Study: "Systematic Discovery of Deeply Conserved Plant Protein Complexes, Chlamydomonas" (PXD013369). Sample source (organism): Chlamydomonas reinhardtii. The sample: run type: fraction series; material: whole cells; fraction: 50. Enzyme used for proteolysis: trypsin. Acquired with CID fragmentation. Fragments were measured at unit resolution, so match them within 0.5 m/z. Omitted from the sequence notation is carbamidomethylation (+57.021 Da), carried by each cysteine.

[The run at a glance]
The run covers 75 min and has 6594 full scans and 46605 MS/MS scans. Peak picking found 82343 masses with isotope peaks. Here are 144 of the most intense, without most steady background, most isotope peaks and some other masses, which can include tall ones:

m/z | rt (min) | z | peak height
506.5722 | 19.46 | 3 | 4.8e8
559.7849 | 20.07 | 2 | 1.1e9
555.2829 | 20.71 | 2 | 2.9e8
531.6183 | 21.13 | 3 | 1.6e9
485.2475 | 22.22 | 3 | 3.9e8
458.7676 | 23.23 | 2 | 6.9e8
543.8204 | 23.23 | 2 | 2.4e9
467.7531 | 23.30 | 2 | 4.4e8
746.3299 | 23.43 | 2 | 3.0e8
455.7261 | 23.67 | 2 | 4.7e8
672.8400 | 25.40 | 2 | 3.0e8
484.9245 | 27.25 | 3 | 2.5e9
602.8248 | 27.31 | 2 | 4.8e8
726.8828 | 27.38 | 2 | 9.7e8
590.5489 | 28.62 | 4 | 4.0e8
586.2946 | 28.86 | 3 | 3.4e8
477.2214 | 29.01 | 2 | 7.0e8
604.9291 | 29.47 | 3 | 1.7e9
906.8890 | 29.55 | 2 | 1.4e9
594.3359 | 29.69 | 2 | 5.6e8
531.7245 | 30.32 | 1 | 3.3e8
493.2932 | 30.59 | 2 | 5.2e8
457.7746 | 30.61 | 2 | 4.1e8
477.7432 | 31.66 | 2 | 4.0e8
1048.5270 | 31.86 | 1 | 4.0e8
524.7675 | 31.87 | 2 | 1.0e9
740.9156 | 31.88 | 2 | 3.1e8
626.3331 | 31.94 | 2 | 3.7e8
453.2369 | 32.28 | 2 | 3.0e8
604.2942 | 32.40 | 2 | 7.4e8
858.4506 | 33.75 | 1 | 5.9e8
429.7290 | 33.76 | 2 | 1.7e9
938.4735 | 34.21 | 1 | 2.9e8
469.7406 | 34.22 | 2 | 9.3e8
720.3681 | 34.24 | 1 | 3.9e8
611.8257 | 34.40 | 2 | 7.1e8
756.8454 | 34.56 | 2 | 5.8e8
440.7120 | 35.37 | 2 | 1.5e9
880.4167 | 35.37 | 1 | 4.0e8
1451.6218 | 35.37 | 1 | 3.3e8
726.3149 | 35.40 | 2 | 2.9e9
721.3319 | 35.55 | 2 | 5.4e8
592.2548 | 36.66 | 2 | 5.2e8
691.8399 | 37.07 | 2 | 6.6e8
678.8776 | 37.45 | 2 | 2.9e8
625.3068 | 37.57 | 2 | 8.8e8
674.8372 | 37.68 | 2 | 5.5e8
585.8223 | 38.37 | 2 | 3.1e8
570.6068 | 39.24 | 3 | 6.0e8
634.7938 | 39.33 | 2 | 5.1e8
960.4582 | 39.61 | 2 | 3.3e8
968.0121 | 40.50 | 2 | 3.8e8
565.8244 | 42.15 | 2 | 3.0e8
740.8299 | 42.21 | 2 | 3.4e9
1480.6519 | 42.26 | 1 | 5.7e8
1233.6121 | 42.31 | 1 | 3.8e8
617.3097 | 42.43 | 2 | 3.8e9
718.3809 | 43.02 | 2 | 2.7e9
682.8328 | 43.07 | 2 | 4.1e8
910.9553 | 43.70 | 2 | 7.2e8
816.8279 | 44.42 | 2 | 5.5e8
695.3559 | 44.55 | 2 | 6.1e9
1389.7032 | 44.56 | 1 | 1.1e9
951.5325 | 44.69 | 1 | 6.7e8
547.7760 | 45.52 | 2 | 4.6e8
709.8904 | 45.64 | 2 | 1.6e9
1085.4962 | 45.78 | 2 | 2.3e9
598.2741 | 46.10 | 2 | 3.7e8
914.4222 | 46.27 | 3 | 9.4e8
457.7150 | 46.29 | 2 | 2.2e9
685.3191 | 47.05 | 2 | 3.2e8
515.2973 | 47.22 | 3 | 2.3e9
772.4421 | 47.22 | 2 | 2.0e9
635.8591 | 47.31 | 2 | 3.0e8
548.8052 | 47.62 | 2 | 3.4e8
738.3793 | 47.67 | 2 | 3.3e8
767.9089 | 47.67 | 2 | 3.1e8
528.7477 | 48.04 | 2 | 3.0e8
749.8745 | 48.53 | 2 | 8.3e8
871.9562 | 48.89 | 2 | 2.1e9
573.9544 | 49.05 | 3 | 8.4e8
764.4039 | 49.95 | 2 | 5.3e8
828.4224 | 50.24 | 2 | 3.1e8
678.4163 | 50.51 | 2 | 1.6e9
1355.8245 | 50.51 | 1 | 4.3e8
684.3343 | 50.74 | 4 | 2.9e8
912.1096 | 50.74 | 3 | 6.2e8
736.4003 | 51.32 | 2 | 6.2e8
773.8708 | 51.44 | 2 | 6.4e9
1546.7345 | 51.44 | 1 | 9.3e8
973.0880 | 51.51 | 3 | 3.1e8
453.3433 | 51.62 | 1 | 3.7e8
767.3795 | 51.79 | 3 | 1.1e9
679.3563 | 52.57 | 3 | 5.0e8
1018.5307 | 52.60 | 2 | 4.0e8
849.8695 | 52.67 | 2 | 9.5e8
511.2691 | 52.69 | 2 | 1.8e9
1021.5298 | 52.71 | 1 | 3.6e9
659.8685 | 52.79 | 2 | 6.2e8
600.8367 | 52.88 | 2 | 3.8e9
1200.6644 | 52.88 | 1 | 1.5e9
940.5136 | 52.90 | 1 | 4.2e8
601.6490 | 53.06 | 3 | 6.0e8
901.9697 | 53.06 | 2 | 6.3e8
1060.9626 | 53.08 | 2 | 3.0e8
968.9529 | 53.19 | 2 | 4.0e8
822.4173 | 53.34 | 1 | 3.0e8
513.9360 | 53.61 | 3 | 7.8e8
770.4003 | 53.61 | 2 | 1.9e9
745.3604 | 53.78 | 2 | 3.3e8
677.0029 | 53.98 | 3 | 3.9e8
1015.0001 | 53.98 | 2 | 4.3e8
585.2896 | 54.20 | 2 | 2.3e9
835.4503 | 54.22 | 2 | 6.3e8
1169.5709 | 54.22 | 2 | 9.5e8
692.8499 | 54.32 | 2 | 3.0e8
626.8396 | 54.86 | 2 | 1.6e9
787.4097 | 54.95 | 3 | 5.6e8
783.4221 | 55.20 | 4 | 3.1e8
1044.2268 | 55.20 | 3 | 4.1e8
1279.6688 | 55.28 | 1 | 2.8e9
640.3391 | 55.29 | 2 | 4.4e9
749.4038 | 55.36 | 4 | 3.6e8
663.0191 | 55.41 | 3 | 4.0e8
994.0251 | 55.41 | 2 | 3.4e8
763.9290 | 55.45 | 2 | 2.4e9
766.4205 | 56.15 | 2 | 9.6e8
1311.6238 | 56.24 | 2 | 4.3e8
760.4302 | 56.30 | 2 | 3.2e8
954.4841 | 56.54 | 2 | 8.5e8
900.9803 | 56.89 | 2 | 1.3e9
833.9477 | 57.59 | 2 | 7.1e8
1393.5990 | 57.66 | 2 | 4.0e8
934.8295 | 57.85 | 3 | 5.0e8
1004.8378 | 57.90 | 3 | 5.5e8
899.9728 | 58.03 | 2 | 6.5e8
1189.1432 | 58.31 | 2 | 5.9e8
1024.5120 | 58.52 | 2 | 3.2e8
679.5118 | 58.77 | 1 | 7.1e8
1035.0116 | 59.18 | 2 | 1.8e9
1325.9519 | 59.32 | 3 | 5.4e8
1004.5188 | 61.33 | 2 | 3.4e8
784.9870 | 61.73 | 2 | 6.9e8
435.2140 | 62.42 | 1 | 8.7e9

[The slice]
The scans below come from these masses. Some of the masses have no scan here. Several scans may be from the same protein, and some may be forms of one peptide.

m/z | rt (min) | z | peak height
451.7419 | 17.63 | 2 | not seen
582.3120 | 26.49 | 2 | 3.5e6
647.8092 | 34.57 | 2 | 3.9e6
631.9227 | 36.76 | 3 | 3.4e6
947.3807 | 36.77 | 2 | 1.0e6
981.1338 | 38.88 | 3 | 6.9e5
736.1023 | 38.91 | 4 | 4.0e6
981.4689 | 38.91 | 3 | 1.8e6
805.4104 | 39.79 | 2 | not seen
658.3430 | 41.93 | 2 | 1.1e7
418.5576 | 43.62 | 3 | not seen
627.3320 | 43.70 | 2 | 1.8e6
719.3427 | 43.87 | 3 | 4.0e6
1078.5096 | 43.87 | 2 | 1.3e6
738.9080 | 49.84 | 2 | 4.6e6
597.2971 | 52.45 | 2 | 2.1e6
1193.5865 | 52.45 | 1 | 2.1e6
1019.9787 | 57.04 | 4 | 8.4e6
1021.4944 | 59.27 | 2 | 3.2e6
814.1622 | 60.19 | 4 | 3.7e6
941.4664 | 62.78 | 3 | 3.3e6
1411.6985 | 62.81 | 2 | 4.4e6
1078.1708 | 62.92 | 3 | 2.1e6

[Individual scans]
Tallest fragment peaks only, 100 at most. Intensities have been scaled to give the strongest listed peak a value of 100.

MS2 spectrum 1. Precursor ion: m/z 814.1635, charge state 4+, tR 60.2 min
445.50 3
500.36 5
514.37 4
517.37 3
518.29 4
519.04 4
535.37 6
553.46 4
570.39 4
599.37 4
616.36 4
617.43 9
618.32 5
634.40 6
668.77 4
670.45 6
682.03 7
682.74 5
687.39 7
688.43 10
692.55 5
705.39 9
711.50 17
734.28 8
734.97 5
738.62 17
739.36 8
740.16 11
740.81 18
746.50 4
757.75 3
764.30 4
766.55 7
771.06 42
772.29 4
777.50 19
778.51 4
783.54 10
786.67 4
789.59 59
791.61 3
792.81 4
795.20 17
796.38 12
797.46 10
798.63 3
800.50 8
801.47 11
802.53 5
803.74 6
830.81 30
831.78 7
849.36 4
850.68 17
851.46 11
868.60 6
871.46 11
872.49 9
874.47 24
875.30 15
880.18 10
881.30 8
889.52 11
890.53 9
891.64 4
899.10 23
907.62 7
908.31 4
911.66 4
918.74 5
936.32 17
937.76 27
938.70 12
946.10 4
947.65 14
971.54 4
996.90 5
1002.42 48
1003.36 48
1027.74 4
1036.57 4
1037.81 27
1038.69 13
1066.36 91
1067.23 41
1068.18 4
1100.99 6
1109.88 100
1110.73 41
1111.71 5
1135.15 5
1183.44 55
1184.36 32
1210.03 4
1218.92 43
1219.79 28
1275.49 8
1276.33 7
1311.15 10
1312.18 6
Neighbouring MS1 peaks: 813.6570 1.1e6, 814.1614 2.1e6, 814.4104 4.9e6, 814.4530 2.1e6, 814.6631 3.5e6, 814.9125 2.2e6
Best candidate: TFGNDVAIAFSGAEDVALIEYAHLTGRPYR, 0.99
From: Uncharacterized protein (CHLRE_12g517150v5, A8J6A7)
Annotated peaks:
m/z 634.40: b6
m/z 705.39: b7
m/z 738.62: y12++
m/z 795.20: y13++
m/z 801.47: b8-NH3
m/z 802.53: b8-NH3 M+1
m/z 830.81: y14++
m/z 850.68: y23+++
m/z 874.47: y24+++
m/z 880.18: y15++
m/z 889.52: b9
m/z 937.76: y16++ or b19-H2O++
m/z 1036.57: b10
m/z 1037.81: y18++
m/z 1066.36: y19++
m/z 1109.88: y20++
m/z 1183.44: y21++
m/z 1218.92: y22++
m/z 1275.49: y23++
m/z 1311.15: y24++

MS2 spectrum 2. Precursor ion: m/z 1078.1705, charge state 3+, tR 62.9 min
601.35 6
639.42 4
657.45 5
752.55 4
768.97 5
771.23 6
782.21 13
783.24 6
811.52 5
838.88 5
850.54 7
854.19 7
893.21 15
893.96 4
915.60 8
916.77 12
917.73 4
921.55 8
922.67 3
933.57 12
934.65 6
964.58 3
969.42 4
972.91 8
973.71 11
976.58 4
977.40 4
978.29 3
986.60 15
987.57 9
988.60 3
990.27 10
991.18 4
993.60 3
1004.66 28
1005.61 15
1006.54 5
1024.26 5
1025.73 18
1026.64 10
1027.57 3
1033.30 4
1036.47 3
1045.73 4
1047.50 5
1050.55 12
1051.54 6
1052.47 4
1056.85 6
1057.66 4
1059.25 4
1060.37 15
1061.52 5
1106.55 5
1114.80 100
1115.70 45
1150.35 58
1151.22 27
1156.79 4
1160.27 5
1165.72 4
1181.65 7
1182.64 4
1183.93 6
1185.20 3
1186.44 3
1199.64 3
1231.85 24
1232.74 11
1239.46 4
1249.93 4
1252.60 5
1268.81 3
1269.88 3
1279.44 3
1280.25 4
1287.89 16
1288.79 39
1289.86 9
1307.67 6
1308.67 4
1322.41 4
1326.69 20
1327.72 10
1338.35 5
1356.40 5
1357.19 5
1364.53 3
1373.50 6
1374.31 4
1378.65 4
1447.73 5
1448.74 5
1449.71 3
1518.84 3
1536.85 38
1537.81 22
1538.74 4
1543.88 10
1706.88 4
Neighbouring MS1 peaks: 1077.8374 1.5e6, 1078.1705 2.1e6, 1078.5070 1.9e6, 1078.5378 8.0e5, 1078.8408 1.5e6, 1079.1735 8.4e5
Best candidate: SQGTLAVLYAPWCPFCQ(+0.98)AMEANFEELAK, 0.50 / SQGTLAVLYAPWCPFCQAMEANFEELAK as its M+1 isotope, 0.35
From: Uncharacterized protein (CHLRE_12g517150v5, A8J6A7)
Annotated peaks for the first candidate:
m/z 639.42: b7-H2O
m/z 657.45: b7
m/z 752.55: b8-H2O
m/z 850.54: y7
m/z 915.60: b9-H2O
m/z 921.55: y8
m/z 922.67: y8 M+1
m/z 933.57: b9
m/z 934.65: b9 M+1
m/z 973.71: y16++
m/z 986.60: b10-H2O
m/z 987.57: b10-H2O M+1
m/z 1004.66: b10
m/z 1005.61: b10 M+1
m/z 1050.55: y9
m/z 1051.54: y9 M+1
m/z 1114.80: y18++
m/z 1150.35: y19++
m/z 1181.65: y10
m/z 1182.64: y10 M+1
m/z 1231.85: y20++
m/z 1252.60: y11
m/z 1287.89: b12
m/z 1288.79: y21++
m/z 1338.35: y22++
m/z 1447.73: b13
m/z 1448.74: b13 M+1
m/z 1543.88: b27++

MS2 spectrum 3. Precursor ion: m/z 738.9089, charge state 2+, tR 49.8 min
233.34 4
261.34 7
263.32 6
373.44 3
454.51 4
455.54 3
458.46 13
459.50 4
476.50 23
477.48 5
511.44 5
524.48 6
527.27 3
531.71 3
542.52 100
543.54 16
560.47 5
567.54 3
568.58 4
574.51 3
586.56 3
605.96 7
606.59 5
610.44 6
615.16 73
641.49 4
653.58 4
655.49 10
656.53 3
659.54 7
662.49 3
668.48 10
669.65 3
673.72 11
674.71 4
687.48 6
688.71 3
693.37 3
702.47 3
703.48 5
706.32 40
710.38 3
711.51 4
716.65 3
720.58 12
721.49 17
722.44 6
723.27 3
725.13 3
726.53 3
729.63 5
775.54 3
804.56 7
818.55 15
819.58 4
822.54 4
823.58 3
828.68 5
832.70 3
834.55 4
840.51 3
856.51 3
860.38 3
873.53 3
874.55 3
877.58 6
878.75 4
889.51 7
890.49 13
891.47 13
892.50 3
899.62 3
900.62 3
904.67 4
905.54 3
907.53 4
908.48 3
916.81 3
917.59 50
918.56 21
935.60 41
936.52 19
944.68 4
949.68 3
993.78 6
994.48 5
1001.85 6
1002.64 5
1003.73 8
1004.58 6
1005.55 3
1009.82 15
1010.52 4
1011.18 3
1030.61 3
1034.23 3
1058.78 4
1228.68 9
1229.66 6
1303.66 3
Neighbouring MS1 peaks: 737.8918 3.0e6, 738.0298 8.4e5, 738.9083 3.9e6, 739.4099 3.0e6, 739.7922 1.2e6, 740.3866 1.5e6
Best candidate: TFPTIVYLPPNSK, 0.99
From: Uncharacterized protein (CHLRE_12g517150v5, A8J6A7)
Annotated peaks:
m/z 542.52: y5
m/z 543.54: y5 M+1
m/z 560.47: b5
m/z 615.16: y11++
m/z 641.49: b6-H2O
m/z 655.49: y6
m/z 656.53: y6 M+1
m/z 659.54: b6
m/z 804.56: b7-H2O
m/z 818.55: y7
m/z 819.58: y7 M+1
m/z 822.54: b7
m/z 899.62: y8-H2O
m/z 917.59: y8
m/z 918.56: y8 M+1
m/z 935.60: b8
m/z 936.52: b8 M+1
m/z 1030.61: y9
m/z 1228.68: y11
m/z 1229.66: y11 M+1

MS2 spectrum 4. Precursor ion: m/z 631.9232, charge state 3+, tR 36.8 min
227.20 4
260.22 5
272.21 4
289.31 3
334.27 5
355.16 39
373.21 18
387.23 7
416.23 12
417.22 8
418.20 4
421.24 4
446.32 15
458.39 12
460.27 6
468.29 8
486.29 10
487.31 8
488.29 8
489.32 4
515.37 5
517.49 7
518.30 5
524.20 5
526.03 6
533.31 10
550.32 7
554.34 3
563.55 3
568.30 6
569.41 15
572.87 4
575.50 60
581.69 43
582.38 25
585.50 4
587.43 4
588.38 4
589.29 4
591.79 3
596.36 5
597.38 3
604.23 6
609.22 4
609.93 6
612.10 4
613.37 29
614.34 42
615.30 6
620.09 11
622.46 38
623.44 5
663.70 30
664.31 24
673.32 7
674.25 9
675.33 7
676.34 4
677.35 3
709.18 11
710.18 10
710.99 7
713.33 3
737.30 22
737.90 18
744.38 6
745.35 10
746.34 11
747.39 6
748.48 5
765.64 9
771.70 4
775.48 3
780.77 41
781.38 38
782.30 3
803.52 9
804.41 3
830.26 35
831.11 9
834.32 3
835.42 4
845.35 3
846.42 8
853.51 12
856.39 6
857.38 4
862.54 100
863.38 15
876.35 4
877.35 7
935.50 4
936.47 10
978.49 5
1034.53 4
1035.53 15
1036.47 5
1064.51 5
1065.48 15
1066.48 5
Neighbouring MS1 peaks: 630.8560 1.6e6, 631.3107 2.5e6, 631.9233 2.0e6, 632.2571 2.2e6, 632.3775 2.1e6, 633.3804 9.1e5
Best candidate: GLYSFYEDGHTECCR, 0.99
From: Uncharacterized protein (CHLRE_12g517150v5, A8J6A7)
Annotated peaks:
m/z 334.27: b3
m/z 421.24: b4
m/z 568.30: b5
m/z 575.50: y13+++
m/z 582.38: y9++
m/z 663.70: y10++
m/z 737.30: y11++
m/z 780.77: y12++ or b13++
m/z 853.51: y13-H2O++
m/z 862.54: y13++ or y6
m/z 1034.53: y8

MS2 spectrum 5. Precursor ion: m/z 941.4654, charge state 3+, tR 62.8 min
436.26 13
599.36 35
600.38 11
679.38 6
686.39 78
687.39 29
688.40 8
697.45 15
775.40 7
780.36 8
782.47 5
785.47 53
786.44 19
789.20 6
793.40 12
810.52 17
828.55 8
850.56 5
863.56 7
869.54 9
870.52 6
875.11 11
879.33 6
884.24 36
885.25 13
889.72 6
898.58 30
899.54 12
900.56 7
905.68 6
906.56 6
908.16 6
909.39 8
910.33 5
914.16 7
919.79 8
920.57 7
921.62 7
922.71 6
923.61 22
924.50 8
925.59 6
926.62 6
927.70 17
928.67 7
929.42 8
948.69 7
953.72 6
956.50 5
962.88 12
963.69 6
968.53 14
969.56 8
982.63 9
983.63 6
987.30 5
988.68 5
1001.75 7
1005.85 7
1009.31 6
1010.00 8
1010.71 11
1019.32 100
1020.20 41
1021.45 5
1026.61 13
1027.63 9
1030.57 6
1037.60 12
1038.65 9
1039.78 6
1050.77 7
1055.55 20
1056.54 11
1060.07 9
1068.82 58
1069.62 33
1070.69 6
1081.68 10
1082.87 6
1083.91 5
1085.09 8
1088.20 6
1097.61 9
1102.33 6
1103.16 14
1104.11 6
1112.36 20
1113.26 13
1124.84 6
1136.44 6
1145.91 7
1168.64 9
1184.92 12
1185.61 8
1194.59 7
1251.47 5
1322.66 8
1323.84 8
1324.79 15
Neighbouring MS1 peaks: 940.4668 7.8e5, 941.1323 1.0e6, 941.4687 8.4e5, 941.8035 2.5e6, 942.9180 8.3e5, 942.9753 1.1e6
Best candidate: LVGFDFTSTSPGLTDWAQLVSYNFR as its M+1 isotope, 0.98
From: VWFA domain-containing protein (CHLRE_09g401900v5, A0A2K3DCR6)
Annotated peaks:
m/z 436.26: y3
m/z 599.36: y4
m/z 600.38: y4 M+1
m/z 679.38: b6
m/z 686.39: y5
m/z 687.39: y5 M+1
m/z 780.36: b7
m/z 785.47: y6
m/z 786.44: y6 M+1
m/z 875.11: y15-H2O++
m/z 884.24: y15++
m/z 898.58: y7
m/z 899.54: y7 M+1
m/z 927.70: y16++
m/z 968.53: b9
m/z 969.56: b9 M+1
m/z 1019.32: b19++
m/z 1026.61: y8
m/z 1027.63: y8 M+1
m/z 1037.60: b10-H2O
m/z 1038.65: b10-H2O M+1
m/z 1055.55: b10
m/z 1056.54: b10 M+1
m/z 1068.82: b20++
m/z 1097.61: y9
m/z 1103.16: b21-H2O++
m/z 1112.36: b21++
m/z 1322.66: b13
m/z 1323.84: b13 M+1

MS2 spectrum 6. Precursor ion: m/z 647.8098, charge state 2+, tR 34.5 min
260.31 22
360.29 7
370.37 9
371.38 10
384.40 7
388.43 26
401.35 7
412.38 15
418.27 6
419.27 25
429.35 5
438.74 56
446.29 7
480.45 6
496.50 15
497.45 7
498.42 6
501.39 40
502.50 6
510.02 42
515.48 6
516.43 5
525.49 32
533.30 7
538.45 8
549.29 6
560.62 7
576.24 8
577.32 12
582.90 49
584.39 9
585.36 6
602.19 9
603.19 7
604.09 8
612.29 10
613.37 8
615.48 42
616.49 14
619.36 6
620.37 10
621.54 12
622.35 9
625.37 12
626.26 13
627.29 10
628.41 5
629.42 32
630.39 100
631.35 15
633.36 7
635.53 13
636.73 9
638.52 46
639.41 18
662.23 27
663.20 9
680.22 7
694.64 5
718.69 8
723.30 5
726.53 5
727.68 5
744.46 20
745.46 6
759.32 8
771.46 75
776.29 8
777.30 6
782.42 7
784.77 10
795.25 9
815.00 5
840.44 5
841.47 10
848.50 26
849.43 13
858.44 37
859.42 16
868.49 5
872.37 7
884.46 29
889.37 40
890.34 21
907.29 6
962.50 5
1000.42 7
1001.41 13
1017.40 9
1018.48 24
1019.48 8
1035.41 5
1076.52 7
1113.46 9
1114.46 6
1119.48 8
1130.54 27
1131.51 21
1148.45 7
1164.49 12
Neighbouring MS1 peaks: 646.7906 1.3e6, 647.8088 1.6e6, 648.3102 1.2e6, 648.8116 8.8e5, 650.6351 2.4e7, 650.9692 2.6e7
Best candidate: EFCNENLQLK, 0.99
From: Uncharacterized protein (CHLRE_12g517150v5, A8J6A7)
Annotated peaks:
m/z 260.31: y2
m/z 370.37: y3-H2O
m/z 388.43: y3
m/z 419.27: b3-H2O
m/z 501.39: y4
m/z 502.50: y4 M+1
m/z 510.02: y8++
m/z 533.30: b4-H2O
m/z 615.48: y5
m/z 616.49: y5 M+1
m/z 638.52: p-H2O++
m/z 662.23: b5-H2O
m/z 680.22: b5
m/z 726.53: y6-H2O
m/z 744.46: y6
m/z 745.46: y6 M+1
m/z 776.29: b6-H2O
m/z 840.44: y7-H2O
m/z 841.47: y7-NH3
m/z 858.44: y7
m/z 859.42: y7 M+1
m/z 889.37: b7-H2O
m/z 907.29: b7
m/z 1017.40: b8-H2O
m/z 1018.48: y8 or b8-NH3
m/z 1035.41: b8
m/z 1130.54: b9-H2O

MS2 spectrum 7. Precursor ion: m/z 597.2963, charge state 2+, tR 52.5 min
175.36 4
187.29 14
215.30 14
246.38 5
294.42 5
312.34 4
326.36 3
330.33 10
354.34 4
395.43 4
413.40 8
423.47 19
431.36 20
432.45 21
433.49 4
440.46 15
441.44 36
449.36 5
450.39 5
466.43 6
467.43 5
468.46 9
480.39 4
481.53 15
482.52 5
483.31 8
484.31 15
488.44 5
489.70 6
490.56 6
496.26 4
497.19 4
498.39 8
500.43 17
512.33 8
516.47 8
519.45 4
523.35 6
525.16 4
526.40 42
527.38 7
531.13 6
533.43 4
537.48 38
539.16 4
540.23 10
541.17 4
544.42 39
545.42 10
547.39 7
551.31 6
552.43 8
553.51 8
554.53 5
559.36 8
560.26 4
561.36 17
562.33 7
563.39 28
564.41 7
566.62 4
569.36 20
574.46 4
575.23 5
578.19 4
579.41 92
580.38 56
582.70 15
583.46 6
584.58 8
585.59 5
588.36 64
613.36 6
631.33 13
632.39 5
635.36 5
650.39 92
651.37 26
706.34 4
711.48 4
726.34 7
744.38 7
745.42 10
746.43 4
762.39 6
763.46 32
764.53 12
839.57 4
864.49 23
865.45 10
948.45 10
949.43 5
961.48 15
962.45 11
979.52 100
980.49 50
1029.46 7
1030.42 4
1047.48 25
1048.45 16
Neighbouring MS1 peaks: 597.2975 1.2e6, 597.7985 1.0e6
Best candidate: DVDTLSMWVK, 0.99
From: Uncharacterized protein (CHLRE_12g517150v5, A8J6A7)
Annotated peaks:
m/z 187.29: a2
m/z 215.30: b2
m/z 246.38: y2
m/z 330.33: b3
m/z 431.36: b4
m/z 432.45: y3
m/z 433.49: y3 M+1
m/z 526.40: b5-H2O
m/z 527.38: b5-H2O M+1
m/z 544.42: b5
m/z 545.42: b5 M+1
m/z 563.39: y4
m/z 564.41: y4 M+1
m/z 588.36: p-H2O++
m/z 613.36: b6-H2O
m/z 631.33: b6
m/z 650.39: y5
m/z 651.37: y5 M+1
m/z 744.38: b7-H2O
m/z 745.42: y6-H2O
m/z 762.39: b7
m/z 763.46: y6
m/z 764.53: y6 M+1
m/z 864.49: y7
m/z 865.45: y7 M+1
m/z 948.45: b8
m/z 949.43: b8 M+1
m/z 979.52: y8
m/z 980.49: y8 M+1
m/z 1029.46: b9-H2O
m/z 1030.42: b9-H2O M+1
m/z 1047.48: b9
m/z 1048.45: b9 M+1

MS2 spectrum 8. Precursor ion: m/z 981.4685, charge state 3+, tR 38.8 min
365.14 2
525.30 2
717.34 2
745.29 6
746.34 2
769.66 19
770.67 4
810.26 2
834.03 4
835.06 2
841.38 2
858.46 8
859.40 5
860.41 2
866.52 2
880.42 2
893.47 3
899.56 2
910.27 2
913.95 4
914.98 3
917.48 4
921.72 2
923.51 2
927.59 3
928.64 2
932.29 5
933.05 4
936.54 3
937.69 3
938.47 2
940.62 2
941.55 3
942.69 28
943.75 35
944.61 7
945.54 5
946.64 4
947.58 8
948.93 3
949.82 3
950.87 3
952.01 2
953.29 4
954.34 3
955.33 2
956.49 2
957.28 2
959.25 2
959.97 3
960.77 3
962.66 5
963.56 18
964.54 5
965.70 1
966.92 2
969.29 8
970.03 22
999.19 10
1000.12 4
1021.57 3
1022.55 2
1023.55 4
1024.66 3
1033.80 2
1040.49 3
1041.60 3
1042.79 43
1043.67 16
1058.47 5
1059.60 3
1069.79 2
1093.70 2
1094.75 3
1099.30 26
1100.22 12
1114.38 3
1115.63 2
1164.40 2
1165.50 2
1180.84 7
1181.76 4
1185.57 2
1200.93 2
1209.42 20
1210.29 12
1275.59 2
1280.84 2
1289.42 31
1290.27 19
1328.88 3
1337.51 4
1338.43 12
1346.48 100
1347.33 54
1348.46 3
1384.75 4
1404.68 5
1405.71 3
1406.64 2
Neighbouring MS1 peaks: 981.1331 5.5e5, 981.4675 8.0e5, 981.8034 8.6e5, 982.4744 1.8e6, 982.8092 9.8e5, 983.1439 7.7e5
Best candidate: LHNCGYISIGCEPCTRPVLPNQAER as its M+1 isotope, 0.99
From: Uncharacterized protein (CHLRE_12g517150v5, A8J6A7)
Annotated peaks:
m/z 745.29: b6
m/z 746.34: b6 M+1
m/z 769.66: y13++
m/z 834.03: y14++
m/z 841.38: b7-NH3
m/z 858.46: b7
m/z 859.40: b7 M+1
m/z 913.95: y15++
m/z 942.69: y16++
m/z 943.75: y24+++
m/z 959.97: b16++
m/z 999.19: y17++
m/z 1023.55: y9
m/z 1024.66: y9 M+1
m/z 1042.79: y18++
m/z 1058.47: b9
m/z 1059.60: b9 M+1
m/z 1099.30: y19++
m/z 1180.84: y20++
m/z 1209.42: y21++
m/z 1280.84: y11
m/z 1289.42: y22++
m/z 1346.48: y23++
m/z 1404.68: b12
m/z 1405.71: b12 M+1

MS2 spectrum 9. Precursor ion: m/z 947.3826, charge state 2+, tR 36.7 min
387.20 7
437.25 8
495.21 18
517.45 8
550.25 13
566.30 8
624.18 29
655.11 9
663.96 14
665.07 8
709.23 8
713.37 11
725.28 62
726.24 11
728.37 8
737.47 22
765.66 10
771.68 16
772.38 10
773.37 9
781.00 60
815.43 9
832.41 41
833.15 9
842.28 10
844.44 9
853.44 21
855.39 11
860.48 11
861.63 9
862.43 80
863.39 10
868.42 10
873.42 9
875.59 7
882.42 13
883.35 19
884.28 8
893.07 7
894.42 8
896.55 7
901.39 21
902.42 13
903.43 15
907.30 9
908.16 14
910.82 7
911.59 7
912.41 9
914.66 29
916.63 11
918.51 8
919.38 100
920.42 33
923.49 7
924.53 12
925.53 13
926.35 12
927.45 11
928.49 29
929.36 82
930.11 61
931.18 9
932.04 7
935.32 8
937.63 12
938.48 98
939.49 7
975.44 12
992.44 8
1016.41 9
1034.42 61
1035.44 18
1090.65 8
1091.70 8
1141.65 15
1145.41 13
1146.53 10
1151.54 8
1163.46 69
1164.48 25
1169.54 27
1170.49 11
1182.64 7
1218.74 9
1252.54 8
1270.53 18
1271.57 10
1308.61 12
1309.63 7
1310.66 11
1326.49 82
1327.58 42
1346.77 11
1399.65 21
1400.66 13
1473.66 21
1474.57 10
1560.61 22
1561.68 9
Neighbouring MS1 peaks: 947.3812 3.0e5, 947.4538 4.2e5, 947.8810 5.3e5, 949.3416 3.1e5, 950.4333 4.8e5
Same neutral mass as scan 4, in a different charge state and at about the same time. The peaks in common include scan 4's y8, y10++ and y11++.
Best candidate: GLYSFYEDGHTECCR, 0.99
From: Uncharacterized protein (CHLRE_12g517150v5, A8J6A7)
Annotated peaks:
m/z 495.21: y3
m/z 550.25: b5-H2O
m/z 624.18: y4
m/z 663.96: y10++
m/z 713.37: b6-H2O
m/z 725.28: y5
m/z 726.24: y5 M+1
m/z 737.47: y11++
m/z 781.00: y12++
m/z 860.48: b7 or b14++
m/z 862.43: y6
m/z 863.39: y6 M+1
m/z 901.39: y7-H2O
m/z 902.42: y7-H2O M+1
m/z 919.38: y7
m/z 920.42: y7 M+1
m/z 938.48: p-H2O++
m/z 975.44: b8
m/z 1016.41: y8-H2O
m/z 1034.42: y8
m/z 1035.44: y8 M+1
m/z 1145.41: y9-H2O
m/z 1146.53: y9-H2O M+1
m/z 1151.54: b10-H2O
m/z 1163.46: y9
m/z 1164.48: y9 M+1
m/z 1169.54: b10
m/z 1170.49: b10 M+1
m/z 1252.54: b11-H2O
m/z 1270.53: b11
m/z 1271.57: b11 M+1
m/z 1326.49: y10
m/z 1327.58: y10 M+1
m/z 1399.65: b12
m/z 1400.66: b12 M+1
m/z 1473.66: y11
m/z 1474.57: y11 M+1
m/z 1560.61: y12
m/z 1561.68: y12 M+1

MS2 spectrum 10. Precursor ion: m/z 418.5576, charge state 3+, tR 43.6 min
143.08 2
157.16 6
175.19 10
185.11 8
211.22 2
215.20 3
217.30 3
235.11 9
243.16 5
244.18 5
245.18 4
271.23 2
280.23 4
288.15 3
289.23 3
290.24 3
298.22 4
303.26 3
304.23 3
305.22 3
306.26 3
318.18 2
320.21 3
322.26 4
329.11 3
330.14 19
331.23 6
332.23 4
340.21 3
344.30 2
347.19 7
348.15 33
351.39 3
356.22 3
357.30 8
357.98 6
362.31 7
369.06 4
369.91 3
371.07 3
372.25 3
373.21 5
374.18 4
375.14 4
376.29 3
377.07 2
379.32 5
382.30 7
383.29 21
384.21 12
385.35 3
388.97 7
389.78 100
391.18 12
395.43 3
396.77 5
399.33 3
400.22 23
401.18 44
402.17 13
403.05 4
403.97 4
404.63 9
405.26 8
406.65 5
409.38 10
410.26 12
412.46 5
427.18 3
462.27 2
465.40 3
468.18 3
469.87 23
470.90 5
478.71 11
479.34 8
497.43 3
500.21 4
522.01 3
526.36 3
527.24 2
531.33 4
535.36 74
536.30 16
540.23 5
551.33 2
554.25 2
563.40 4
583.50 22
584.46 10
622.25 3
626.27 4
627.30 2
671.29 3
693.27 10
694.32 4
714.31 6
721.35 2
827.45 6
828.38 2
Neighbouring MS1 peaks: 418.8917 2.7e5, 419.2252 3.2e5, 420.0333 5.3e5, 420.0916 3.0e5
Best candidate: SPLEIMDHALK, 0.99
From: Uncharacterized protein (CHLRE_12g517150v5, A8J6A7)
Annotated peaks:
m/z 185.11: b2
m/z 298.22: b3
m/z 389.78: y10+++
m/z 405.26: y7-H2O++
m/z 427.18: b4
m/z 469.87: y8-H2O++
m/z 478.71: y8++
m/z 535.36: y9++
m/z 540.23: b5
m/z 583.50: y5
m/z 584.46: y5 M+1
m/z 671.29: b6
m/z 714.31: y6
m/z 827.45: y7
m/z 828.38: y7 M+1

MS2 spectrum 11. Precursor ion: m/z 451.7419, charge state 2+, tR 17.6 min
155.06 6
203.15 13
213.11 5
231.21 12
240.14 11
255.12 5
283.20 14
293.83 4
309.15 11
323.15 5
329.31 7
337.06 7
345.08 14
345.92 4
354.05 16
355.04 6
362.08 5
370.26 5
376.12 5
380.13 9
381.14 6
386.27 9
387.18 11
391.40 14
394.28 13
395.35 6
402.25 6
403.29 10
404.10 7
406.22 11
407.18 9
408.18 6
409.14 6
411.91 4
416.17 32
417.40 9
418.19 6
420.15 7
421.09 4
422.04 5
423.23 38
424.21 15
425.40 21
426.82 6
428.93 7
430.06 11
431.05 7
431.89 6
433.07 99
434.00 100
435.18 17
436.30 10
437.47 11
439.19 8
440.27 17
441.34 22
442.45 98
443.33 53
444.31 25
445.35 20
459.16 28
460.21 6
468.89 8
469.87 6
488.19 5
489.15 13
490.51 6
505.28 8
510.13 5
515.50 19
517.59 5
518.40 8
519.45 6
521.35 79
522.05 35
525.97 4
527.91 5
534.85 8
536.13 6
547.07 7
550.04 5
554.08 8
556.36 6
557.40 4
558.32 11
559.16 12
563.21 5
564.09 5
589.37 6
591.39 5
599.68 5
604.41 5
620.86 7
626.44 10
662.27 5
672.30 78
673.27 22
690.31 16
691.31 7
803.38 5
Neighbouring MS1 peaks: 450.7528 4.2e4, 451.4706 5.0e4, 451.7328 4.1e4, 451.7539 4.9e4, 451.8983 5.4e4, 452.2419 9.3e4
Best candidate: VMNVPTNK, 0.90
From: Uncharacterized protein (CHLRE_12g517150v5, A8J6A7)
Annotated peaks:
m/z 203.15: a2
m/z 213.11: b2-H2O
m/z 231.21: b2
m/z 345.08: b3
m/z 362.08: y3
m/z 442.45: p-H2O++
m/z 459.16: y4
m/z 460.21: y4 M+1
m/z 558.32: y5
m/z 672.30: y6
m/z 673.27: y6 M+1
m/z 803.38: y7

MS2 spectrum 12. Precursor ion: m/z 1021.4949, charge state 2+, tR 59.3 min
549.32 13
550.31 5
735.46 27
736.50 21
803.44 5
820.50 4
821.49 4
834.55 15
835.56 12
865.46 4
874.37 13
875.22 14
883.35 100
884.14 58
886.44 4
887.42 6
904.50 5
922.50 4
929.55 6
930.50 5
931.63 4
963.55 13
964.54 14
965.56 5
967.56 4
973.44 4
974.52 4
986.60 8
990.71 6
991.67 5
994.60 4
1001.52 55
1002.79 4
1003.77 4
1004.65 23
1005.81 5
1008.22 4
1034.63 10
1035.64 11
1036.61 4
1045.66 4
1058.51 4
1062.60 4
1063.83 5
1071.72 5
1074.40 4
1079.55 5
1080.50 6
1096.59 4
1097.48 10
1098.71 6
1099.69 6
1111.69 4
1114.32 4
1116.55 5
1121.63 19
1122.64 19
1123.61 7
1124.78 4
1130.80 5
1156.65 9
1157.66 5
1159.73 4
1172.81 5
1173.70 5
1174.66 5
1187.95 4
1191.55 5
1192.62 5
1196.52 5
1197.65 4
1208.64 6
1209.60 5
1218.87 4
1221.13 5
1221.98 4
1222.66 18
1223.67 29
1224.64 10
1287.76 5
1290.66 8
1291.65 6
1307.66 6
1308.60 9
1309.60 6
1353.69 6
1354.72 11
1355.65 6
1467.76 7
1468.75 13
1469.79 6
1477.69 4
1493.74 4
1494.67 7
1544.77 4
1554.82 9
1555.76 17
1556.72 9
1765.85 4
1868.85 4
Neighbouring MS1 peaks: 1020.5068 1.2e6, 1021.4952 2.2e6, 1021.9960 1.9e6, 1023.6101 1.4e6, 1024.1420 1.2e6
Best candidate: YNPLSNMTSAEVWNFLR, 0.99
From: Uncharacterized protein (CHLRE_12g517150v5, A8J6A7)
Annotated peaks:
m/z 549.32: y4
m/z 550.31: y4 M+1
m/z 735.46: y5
m/z 803.44: b7-NH3
m/z 820.50: b7
m/z 834.55: y6
m/z 883.35: y15++
m/z 904.50: b8-NH3
m/z 963.55: y7
m/z 1034.63: y8
m/z 1062.60: b10-NH3
m/z 1079.55: b10
m/z 1121.63: y9
m/z 1191.55: b11-NH3
m/z 1208.64: b11
m/z 1209.60: b11 M+1
m/z 1222.66: y10
m/z 1290.66: b12-NH3
m/z 1291.65: b12-NH3 M+1
m/z 1307.66: b12
m/z 1353.69: y11
m/z 1467.76: y12
m/z 1493.74: b13
m/z 1554.82: y13

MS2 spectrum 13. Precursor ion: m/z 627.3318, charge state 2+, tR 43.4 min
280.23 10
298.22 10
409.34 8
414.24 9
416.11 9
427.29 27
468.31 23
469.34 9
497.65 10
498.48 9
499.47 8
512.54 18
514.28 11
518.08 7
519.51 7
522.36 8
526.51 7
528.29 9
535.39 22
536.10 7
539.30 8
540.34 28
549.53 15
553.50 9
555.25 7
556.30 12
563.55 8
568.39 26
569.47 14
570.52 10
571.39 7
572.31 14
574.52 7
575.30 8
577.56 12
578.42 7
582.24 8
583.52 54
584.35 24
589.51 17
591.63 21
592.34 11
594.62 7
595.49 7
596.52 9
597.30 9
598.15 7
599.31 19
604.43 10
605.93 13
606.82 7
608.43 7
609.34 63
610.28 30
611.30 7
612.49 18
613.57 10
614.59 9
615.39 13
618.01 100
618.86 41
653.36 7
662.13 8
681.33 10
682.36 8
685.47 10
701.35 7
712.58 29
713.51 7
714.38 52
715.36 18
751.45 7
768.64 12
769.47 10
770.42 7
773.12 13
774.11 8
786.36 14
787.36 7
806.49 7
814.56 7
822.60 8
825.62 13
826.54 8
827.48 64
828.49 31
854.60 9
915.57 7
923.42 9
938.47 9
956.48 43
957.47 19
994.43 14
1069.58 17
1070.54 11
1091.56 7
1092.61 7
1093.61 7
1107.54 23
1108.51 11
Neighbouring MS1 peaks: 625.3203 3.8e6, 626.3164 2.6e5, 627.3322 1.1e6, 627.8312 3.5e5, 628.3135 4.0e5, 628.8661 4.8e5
The same neutral mass as scan 10, in a different charge state and at about the same time. Shared peaks include that scan's b3, b4, b5, y5, y6, y7 and y9++.
Best candidate: SPLEIMDHALK, 0.99
From: Uncharacterized protein (CHLRE_12g517150v5, A8J6A7)
Annotated peaks:
m/z 280.23: b3-H2O
m/z 298.22: b3
m/z 409.34: b4-H2O
m/z 414.24: y7++
m/z 427.29: b4
m/z 468.31: y4
m/z 469.34: y4 M+1
m/z 522.36: b5-H2O
m/z 535.39: y9++
m/z 540.34: b5
m/z 583.52: y5
m/z 584.35: y5 M+1
m/z 618.01: p-H2O++
m/z 653.36: b6-H2O
m/z 714.38: y6
m/z 715.36: y6 M+1
m/z 786.36: b7
m/z 787.36: b7 M+1
m/z 827.48: y7
m/z 828.49: y7 M+1
m/z 923.42: b8
m/z 938.47: y8-H2O
m/z 956.48: y8
m/z 957.47: y8 M+1
m/z 994.43: b9
m/z 1069.58: y9
m/z 1070.54: y9 M+1
m/z 1107.54: b10
m/z 1108.51: b10 M+1

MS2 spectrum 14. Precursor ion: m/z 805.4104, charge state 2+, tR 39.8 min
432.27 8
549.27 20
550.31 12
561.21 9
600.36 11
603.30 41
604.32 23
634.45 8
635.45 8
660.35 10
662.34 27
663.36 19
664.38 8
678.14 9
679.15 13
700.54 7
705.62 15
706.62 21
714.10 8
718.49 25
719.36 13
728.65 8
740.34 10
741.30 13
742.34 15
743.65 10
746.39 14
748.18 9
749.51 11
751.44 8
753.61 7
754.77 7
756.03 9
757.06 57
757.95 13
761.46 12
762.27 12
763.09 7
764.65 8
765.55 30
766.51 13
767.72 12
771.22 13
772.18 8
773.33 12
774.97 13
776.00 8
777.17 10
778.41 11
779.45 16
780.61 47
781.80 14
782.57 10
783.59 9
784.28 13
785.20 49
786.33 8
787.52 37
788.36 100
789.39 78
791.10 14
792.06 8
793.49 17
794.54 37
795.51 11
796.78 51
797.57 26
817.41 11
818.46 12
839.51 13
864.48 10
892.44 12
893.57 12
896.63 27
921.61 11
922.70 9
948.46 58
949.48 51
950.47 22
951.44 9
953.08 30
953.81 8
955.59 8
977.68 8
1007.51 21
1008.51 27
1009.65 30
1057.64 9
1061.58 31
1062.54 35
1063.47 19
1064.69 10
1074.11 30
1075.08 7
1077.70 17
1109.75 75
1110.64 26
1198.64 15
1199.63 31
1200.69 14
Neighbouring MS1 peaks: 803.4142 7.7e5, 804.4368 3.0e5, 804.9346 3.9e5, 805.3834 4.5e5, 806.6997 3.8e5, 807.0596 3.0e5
Best candidate: PGVSAHIMVDNVNTR, 0.99
From: VWFA domain-containing protein (CHLRE_09g401900v5, A0A2K3DCR6)
Annotated peaks:
m/z 549.27: b6
m/z 603.30: y5
m/z 662.34: b7
m/z 718.49: y6 or b14++
m/z 728.65: y13++
m/z 757.06: y14++
m/z 793.49: b8
m/z 796.78: p-H2O++
m/z 817.41: y7
m/z 892.44: b9
m/z 948.46: y8
m/z 1007.51: b10
m/z 1061.58: y9
m/z 1198.64: y10

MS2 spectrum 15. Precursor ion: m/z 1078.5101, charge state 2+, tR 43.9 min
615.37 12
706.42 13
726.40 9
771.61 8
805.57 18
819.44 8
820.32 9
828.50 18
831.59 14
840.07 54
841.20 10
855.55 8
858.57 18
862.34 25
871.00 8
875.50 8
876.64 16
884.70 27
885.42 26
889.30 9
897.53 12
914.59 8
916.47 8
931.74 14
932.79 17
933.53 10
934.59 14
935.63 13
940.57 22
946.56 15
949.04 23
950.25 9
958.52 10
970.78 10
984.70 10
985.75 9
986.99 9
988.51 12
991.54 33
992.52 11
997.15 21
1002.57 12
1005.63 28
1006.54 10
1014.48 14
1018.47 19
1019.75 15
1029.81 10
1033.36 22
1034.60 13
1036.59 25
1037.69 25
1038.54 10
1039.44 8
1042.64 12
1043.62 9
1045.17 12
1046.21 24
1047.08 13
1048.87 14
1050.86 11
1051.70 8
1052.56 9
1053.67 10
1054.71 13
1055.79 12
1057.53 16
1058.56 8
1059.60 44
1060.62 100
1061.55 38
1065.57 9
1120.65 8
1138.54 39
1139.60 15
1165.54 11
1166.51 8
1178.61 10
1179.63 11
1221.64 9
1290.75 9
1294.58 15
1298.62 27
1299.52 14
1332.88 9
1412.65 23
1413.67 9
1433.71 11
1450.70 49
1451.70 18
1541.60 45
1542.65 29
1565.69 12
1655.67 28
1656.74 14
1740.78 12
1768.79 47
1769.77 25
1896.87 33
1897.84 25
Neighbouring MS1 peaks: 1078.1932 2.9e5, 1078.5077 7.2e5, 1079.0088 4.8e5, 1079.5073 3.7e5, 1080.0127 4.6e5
Compared with scan 6, the neutral mass is about 861.40 Da heavier. Shared peaks include that scan's y5 and y7. Shifted by that mass: scan 6's b5 to 1541.60 (b12 here), b7 to 1768.79 (b14 here), b8 to 1896.87 (b15 here).
Best candidate: YQADIDREFCNENLQLK, 0.99
From: Uncharacterized protein (CHLRE_12g517150v5, A8J6A7)
Annotated peaks:
m/z 615.37: y5
m/z 706.42: b6
m/z 840.07: y13++
m/z 858.57: y7
m/z 862.34: b7
m/z 897.53: y14++
m/z 991.54: b8
m/z 992.52: b8 M+1
m/z 1018.47: y8
m/z 1138.54: b9
m/z 1139.60: b9 M+1
m/z 1165.54: y9
m/z 1166.51: y9 M+1
m/z 1294.58: y10
m/z 1298.62: b10
m/z 1299.52: b10 M+1
m/z 1412.65: b11
m/z 1413.67: b11 M+1
m/z 1433.71: y11-NH3
m/z 1450.70: y11
m/z 1451.70: y11 M+1
m/z 1541.60: b12
m/z 1542.65: b12 M+1
m/z 1565.69: y12
m/z 1655.67: b13
m/z 1656.74: b13 M+1
m/z 1768.79: b14
m/z 1769.77: b14 M+1
m/z 1896.87: b15
m/z 1897.84: b15 M+1

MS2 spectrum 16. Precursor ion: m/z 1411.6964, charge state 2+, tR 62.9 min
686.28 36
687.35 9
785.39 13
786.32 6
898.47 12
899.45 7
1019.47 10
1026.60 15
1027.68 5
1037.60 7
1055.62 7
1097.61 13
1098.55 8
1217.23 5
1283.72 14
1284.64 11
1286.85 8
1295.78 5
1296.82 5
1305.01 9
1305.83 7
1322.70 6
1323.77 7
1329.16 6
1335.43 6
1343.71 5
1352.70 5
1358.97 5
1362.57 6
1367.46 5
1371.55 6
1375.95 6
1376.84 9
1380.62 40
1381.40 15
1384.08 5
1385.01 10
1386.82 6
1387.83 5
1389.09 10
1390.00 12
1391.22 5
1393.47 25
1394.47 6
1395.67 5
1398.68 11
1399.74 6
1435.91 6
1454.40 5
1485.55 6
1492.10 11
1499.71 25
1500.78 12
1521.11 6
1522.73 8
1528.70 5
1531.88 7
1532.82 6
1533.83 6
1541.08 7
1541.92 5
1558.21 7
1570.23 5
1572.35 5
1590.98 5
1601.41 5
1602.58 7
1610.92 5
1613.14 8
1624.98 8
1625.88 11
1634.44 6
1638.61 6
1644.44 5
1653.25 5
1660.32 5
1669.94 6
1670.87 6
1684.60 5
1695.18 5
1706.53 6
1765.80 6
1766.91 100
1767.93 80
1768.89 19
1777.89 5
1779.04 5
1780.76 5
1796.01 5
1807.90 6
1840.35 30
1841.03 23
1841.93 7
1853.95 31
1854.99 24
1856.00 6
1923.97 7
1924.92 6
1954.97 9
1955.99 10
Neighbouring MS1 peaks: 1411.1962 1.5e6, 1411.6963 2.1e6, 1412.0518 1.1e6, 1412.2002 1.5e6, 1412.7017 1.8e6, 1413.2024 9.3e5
Best candidate: LVGFDFTSTSPGLTDWAQLVSYNFR as its M+1 isotope, 0.99
From: VWFA domain-containing protein (CHLRE_09g401900v5, A0A2K3DCR6)
Annotated peaks:
m/z 686.28: y5
m/z 687.35: y5 M+1
m/z 785.39: y6
m/z 786.32: y6 M+1
m/z 898.47: y7
m/z 899.45: y7 M+1
m/z 1026.60: y8
m/z 1027.68: y8 M+1
m/z 1037.60: b10-H2O
m/z 1055.62: b10
m/z 1097.61: y9
m/z 1098.55: y9 M+1
m/z 1283.72: y10
m/z 1284.64: y10 M+1
m/z 1305.01: y23++
m/z 1322.70: b13
m/z 1380.62: y11-H2O
m/z 1398.68: y11
m/z 1399.74: y11 M+1
m/z 1499.71: y12
m/z 1500.78: y12 M+1
m/z 1669.94: y14
m/z 1670.87: y14 M+1
m/z 1766.91: y15
m/z 1767.93: y15 M+1
m/z 1777.89: b17-H2O
m/z 1779.04: b17-H2O M+1
m/z 1796.01: b17
m/z 1853.95: y16
m/z 1854.99: y16 M+1
m/z 1923.97: b18
m/z 1924.92: b18 M+1
m/z 1954.97: y17
m/z 1955.99: y17 M+1

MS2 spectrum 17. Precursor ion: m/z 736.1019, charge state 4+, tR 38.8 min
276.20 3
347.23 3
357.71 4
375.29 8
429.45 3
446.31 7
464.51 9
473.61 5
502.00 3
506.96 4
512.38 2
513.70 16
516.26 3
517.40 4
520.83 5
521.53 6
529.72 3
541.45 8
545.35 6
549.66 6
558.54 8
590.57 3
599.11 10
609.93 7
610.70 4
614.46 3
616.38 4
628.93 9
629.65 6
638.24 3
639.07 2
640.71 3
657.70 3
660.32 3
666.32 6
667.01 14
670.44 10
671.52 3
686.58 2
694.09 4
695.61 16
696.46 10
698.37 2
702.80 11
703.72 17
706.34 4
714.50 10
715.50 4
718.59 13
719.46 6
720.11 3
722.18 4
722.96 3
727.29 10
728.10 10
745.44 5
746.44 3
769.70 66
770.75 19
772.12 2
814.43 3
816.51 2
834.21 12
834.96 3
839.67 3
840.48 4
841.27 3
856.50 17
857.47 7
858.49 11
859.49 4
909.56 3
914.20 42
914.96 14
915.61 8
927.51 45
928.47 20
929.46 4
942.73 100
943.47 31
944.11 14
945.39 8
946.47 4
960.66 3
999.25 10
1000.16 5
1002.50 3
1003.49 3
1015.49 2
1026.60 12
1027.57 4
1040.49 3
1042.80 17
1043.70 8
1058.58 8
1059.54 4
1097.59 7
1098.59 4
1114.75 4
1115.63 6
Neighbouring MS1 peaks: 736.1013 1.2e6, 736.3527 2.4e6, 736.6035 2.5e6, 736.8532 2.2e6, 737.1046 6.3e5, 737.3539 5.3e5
Best candidate: LHNCGYISIGCEPCTRPVLPNQAER, 0.99
From: Uncharacterized protein (CHLRE_12g517150v5, A8J6A7)
Annotated peaks:
m/z 375.29: y3
m/z 558.54: b10++
m/z 628.93: y16+++
m/z 695.61: y18+++
m/z 702.80: b12++
m/z 714.50: y6
m/z 715.50: y6 M+1
m/z 727.29: b6-H2O or y19-H2O+++
m/z 745.44: b6
m/z 746.44: b6 M+1
m/z 769.70: y13++
m/z 834.21: y14++
m/z 856.50: b22+++
m/z 858.49: b7
m/z 859.49: b7 M+1
m/z 914.20: y15++
m/z 927.51: b8-H2O
m/z 928.47: b8-H2O M+1
m/z 942.73: y16++
m/z 943.47: y24+++
m/z 945.39: b8
m/z 946.47: b8 M+1
m/z 999.25: y17++
m/z 1042.80: y18++
m/z 1058.58: b9
m/z 1059.54: b9 M+1
m/z 1115.63: b10

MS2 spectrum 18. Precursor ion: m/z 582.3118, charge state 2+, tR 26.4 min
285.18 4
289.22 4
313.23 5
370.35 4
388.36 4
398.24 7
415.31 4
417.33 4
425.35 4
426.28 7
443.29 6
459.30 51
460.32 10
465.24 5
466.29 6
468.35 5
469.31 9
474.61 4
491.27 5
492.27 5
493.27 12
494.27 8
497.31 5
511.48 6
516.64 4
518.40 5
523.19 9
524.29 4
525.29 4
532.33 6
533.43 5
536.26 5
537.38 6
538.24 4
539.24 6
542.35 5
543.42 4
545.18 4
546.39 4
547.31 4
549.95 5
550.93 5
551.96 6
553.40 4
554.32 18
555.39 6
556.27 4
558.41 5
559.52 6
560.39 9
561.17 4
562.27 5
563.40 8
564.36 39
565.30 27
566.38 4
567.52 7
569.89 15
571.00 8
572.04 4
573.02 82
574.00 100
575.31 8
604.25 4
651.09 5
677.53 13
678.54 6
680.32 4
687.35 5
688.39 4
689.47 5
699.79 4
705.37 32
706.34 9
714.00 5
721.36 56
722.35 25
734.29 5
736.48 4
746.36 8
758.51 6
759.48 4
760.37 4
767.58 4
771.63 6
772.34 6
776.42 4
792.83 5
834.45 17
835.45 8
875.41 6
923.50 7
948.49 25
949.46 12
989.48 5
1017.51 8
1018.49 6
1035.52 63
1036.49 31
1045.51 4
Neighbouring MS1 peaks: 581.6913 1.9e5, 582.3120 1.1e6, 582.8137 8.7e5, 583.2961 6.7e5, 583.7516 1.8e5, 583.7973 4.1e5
Best candidate: KSNLFDAVNR, 0.99
From: VWFA domain-containing protein (CHLRE_09g401900v5, A0A2K3DCR6)
Annotated peaks:
m/z 289.22: y2
m/z 313.23: b3-NH3
m/z 415.31: a4
m/z 425.35: b4-H2O
m/z 426.28: b4-NH3
m/z 443.29: b4
m/z 459.30: y4
m/z 460.32: y4 M+1
m/z 573.02: p-H2O++
m/z 687.35: b6-H2O
m/z 705.37: b6
m/z 706.34: b6 M+1
m/z 721.36: y6
m/z 722.35: y6 M+1
m/z 776.42: b7
m/z 834.45: y7
m/z 835.45: y7 M+1
m/z 875.41: b8
m/z 948.49: y8
m/z 949.46: y8 M+1
m/z 989.48: b9
m/z 1017.51: y9-H2O
m/z 1035.52: y9
m/z 1036.49: y9 M+1

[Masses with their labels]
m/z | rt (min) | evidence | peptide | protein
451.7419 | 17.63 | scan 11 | VMNVPTNK | Uncharacterized protein (A8J6A7)
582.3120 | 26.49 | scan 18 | KSNLFDAVNR | VWFA domain-containing protein (A0A2K3DCR6)
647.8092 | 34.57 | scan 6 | EFCNENLQLK | Uncharacterized protein (A8J6A7)
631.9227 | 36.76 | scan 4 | GLYSFYEDGHTECCR | Uncharacterized protein (A8J6A7)
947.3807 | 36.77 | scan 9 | GLYSFYEDGHTECCR | Uncharacterized protein (A8J6A7)
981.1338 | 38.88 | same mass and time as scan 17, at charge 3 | LHNCGYISIGCEPCTRPVLPNQAER | Uncharacterized protein (A8J6A7)
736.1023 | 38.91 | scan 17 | LHNCGYISIGCEPCTRPVLPNQAER | Uncharacterized protein (A8J6A7)
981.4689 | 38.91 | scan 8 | LHNCGYISIGCEPCTRPVLPNQAER as its M+1 isotope | Uncharacterized protein (A8J6A7)
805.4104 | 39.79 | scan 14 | PGVSAHIMVDNVNTR | VWFA domain-containing protein (A0A2K3DCR6)
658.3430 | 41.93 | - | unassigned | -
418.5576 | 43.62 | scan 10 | SPLEIMDHALK | Uncharacterized protein (A8J6A7)
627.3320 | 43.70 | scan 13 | SPLEIMDHALK | Uncharacterized protein (A8J6A7)
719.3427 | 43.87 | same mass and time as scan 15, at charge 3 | YQADIDREFCNENLQLK | Uncharacterized protein (A8J6A7)
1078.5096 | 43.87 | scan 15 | YQADIDREFCNENLQLK | Uncharacterized protein (A8J6A7)
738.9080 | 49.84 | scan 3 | TFPTIVYLPPNSK | Uncharacterized protein (A8J6A7)
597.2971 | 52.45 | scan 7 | DVDTLSMWVK | Uncharacterized protein (A8J6A7)
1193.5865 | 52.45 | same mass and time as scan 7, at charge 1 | DVDTLSMWVK | Uncharacterized protein (A8J6A7)
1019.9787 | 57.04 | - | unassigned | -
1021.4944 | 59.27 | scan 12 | YNPLSNMTSAEVWNFLR | Uncharacterized protein (A8J6A7)
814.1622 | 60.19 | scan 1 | TFGNDVAIAFSGAEDVALIEYAHLTGRPYR | Uncharacterized protein (A8J6A7)
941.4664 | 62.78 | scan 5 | LVGFDFTSTSPGLTDWAQLVSYNFR as its M+1 isotope | VWFA domain-containing protein (A0A2K3DCR6)
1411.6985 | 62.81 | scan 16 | LVGFDFTSTSPGLTDWAQLVSYNFR as its M+1 isotope | VWFA domain-containing protein (A0A2K3DCR6)
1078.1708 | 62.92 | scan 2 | SQGTLAVLYAPWCPFCQ(+0.98)AMEANFEELAK (uncertain) | Uncharacterized protein (A8J6A7)

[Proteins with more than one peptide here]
- Scans 1, 2, 3, 4, 6, 7, 8, 9, 10, 11, 12, 13, 15 and 17: 11 peptides of Uncharacterized protein (CHLRE_12g517150v5, A8J6A7). These scans cover residues 55-95, 141-155, 210-259, 320-347, 359-388 and 399-408 of its 413 residues.
- Scans 5, 14, 16 and 18: 3 peptides of VWFA domain-containing protein (CHLRE_09g401900v5, A0A2K3DCR6). These scans cover residues 1078-1087, 1102-1116 and 1242-1266 of its 1276 residues.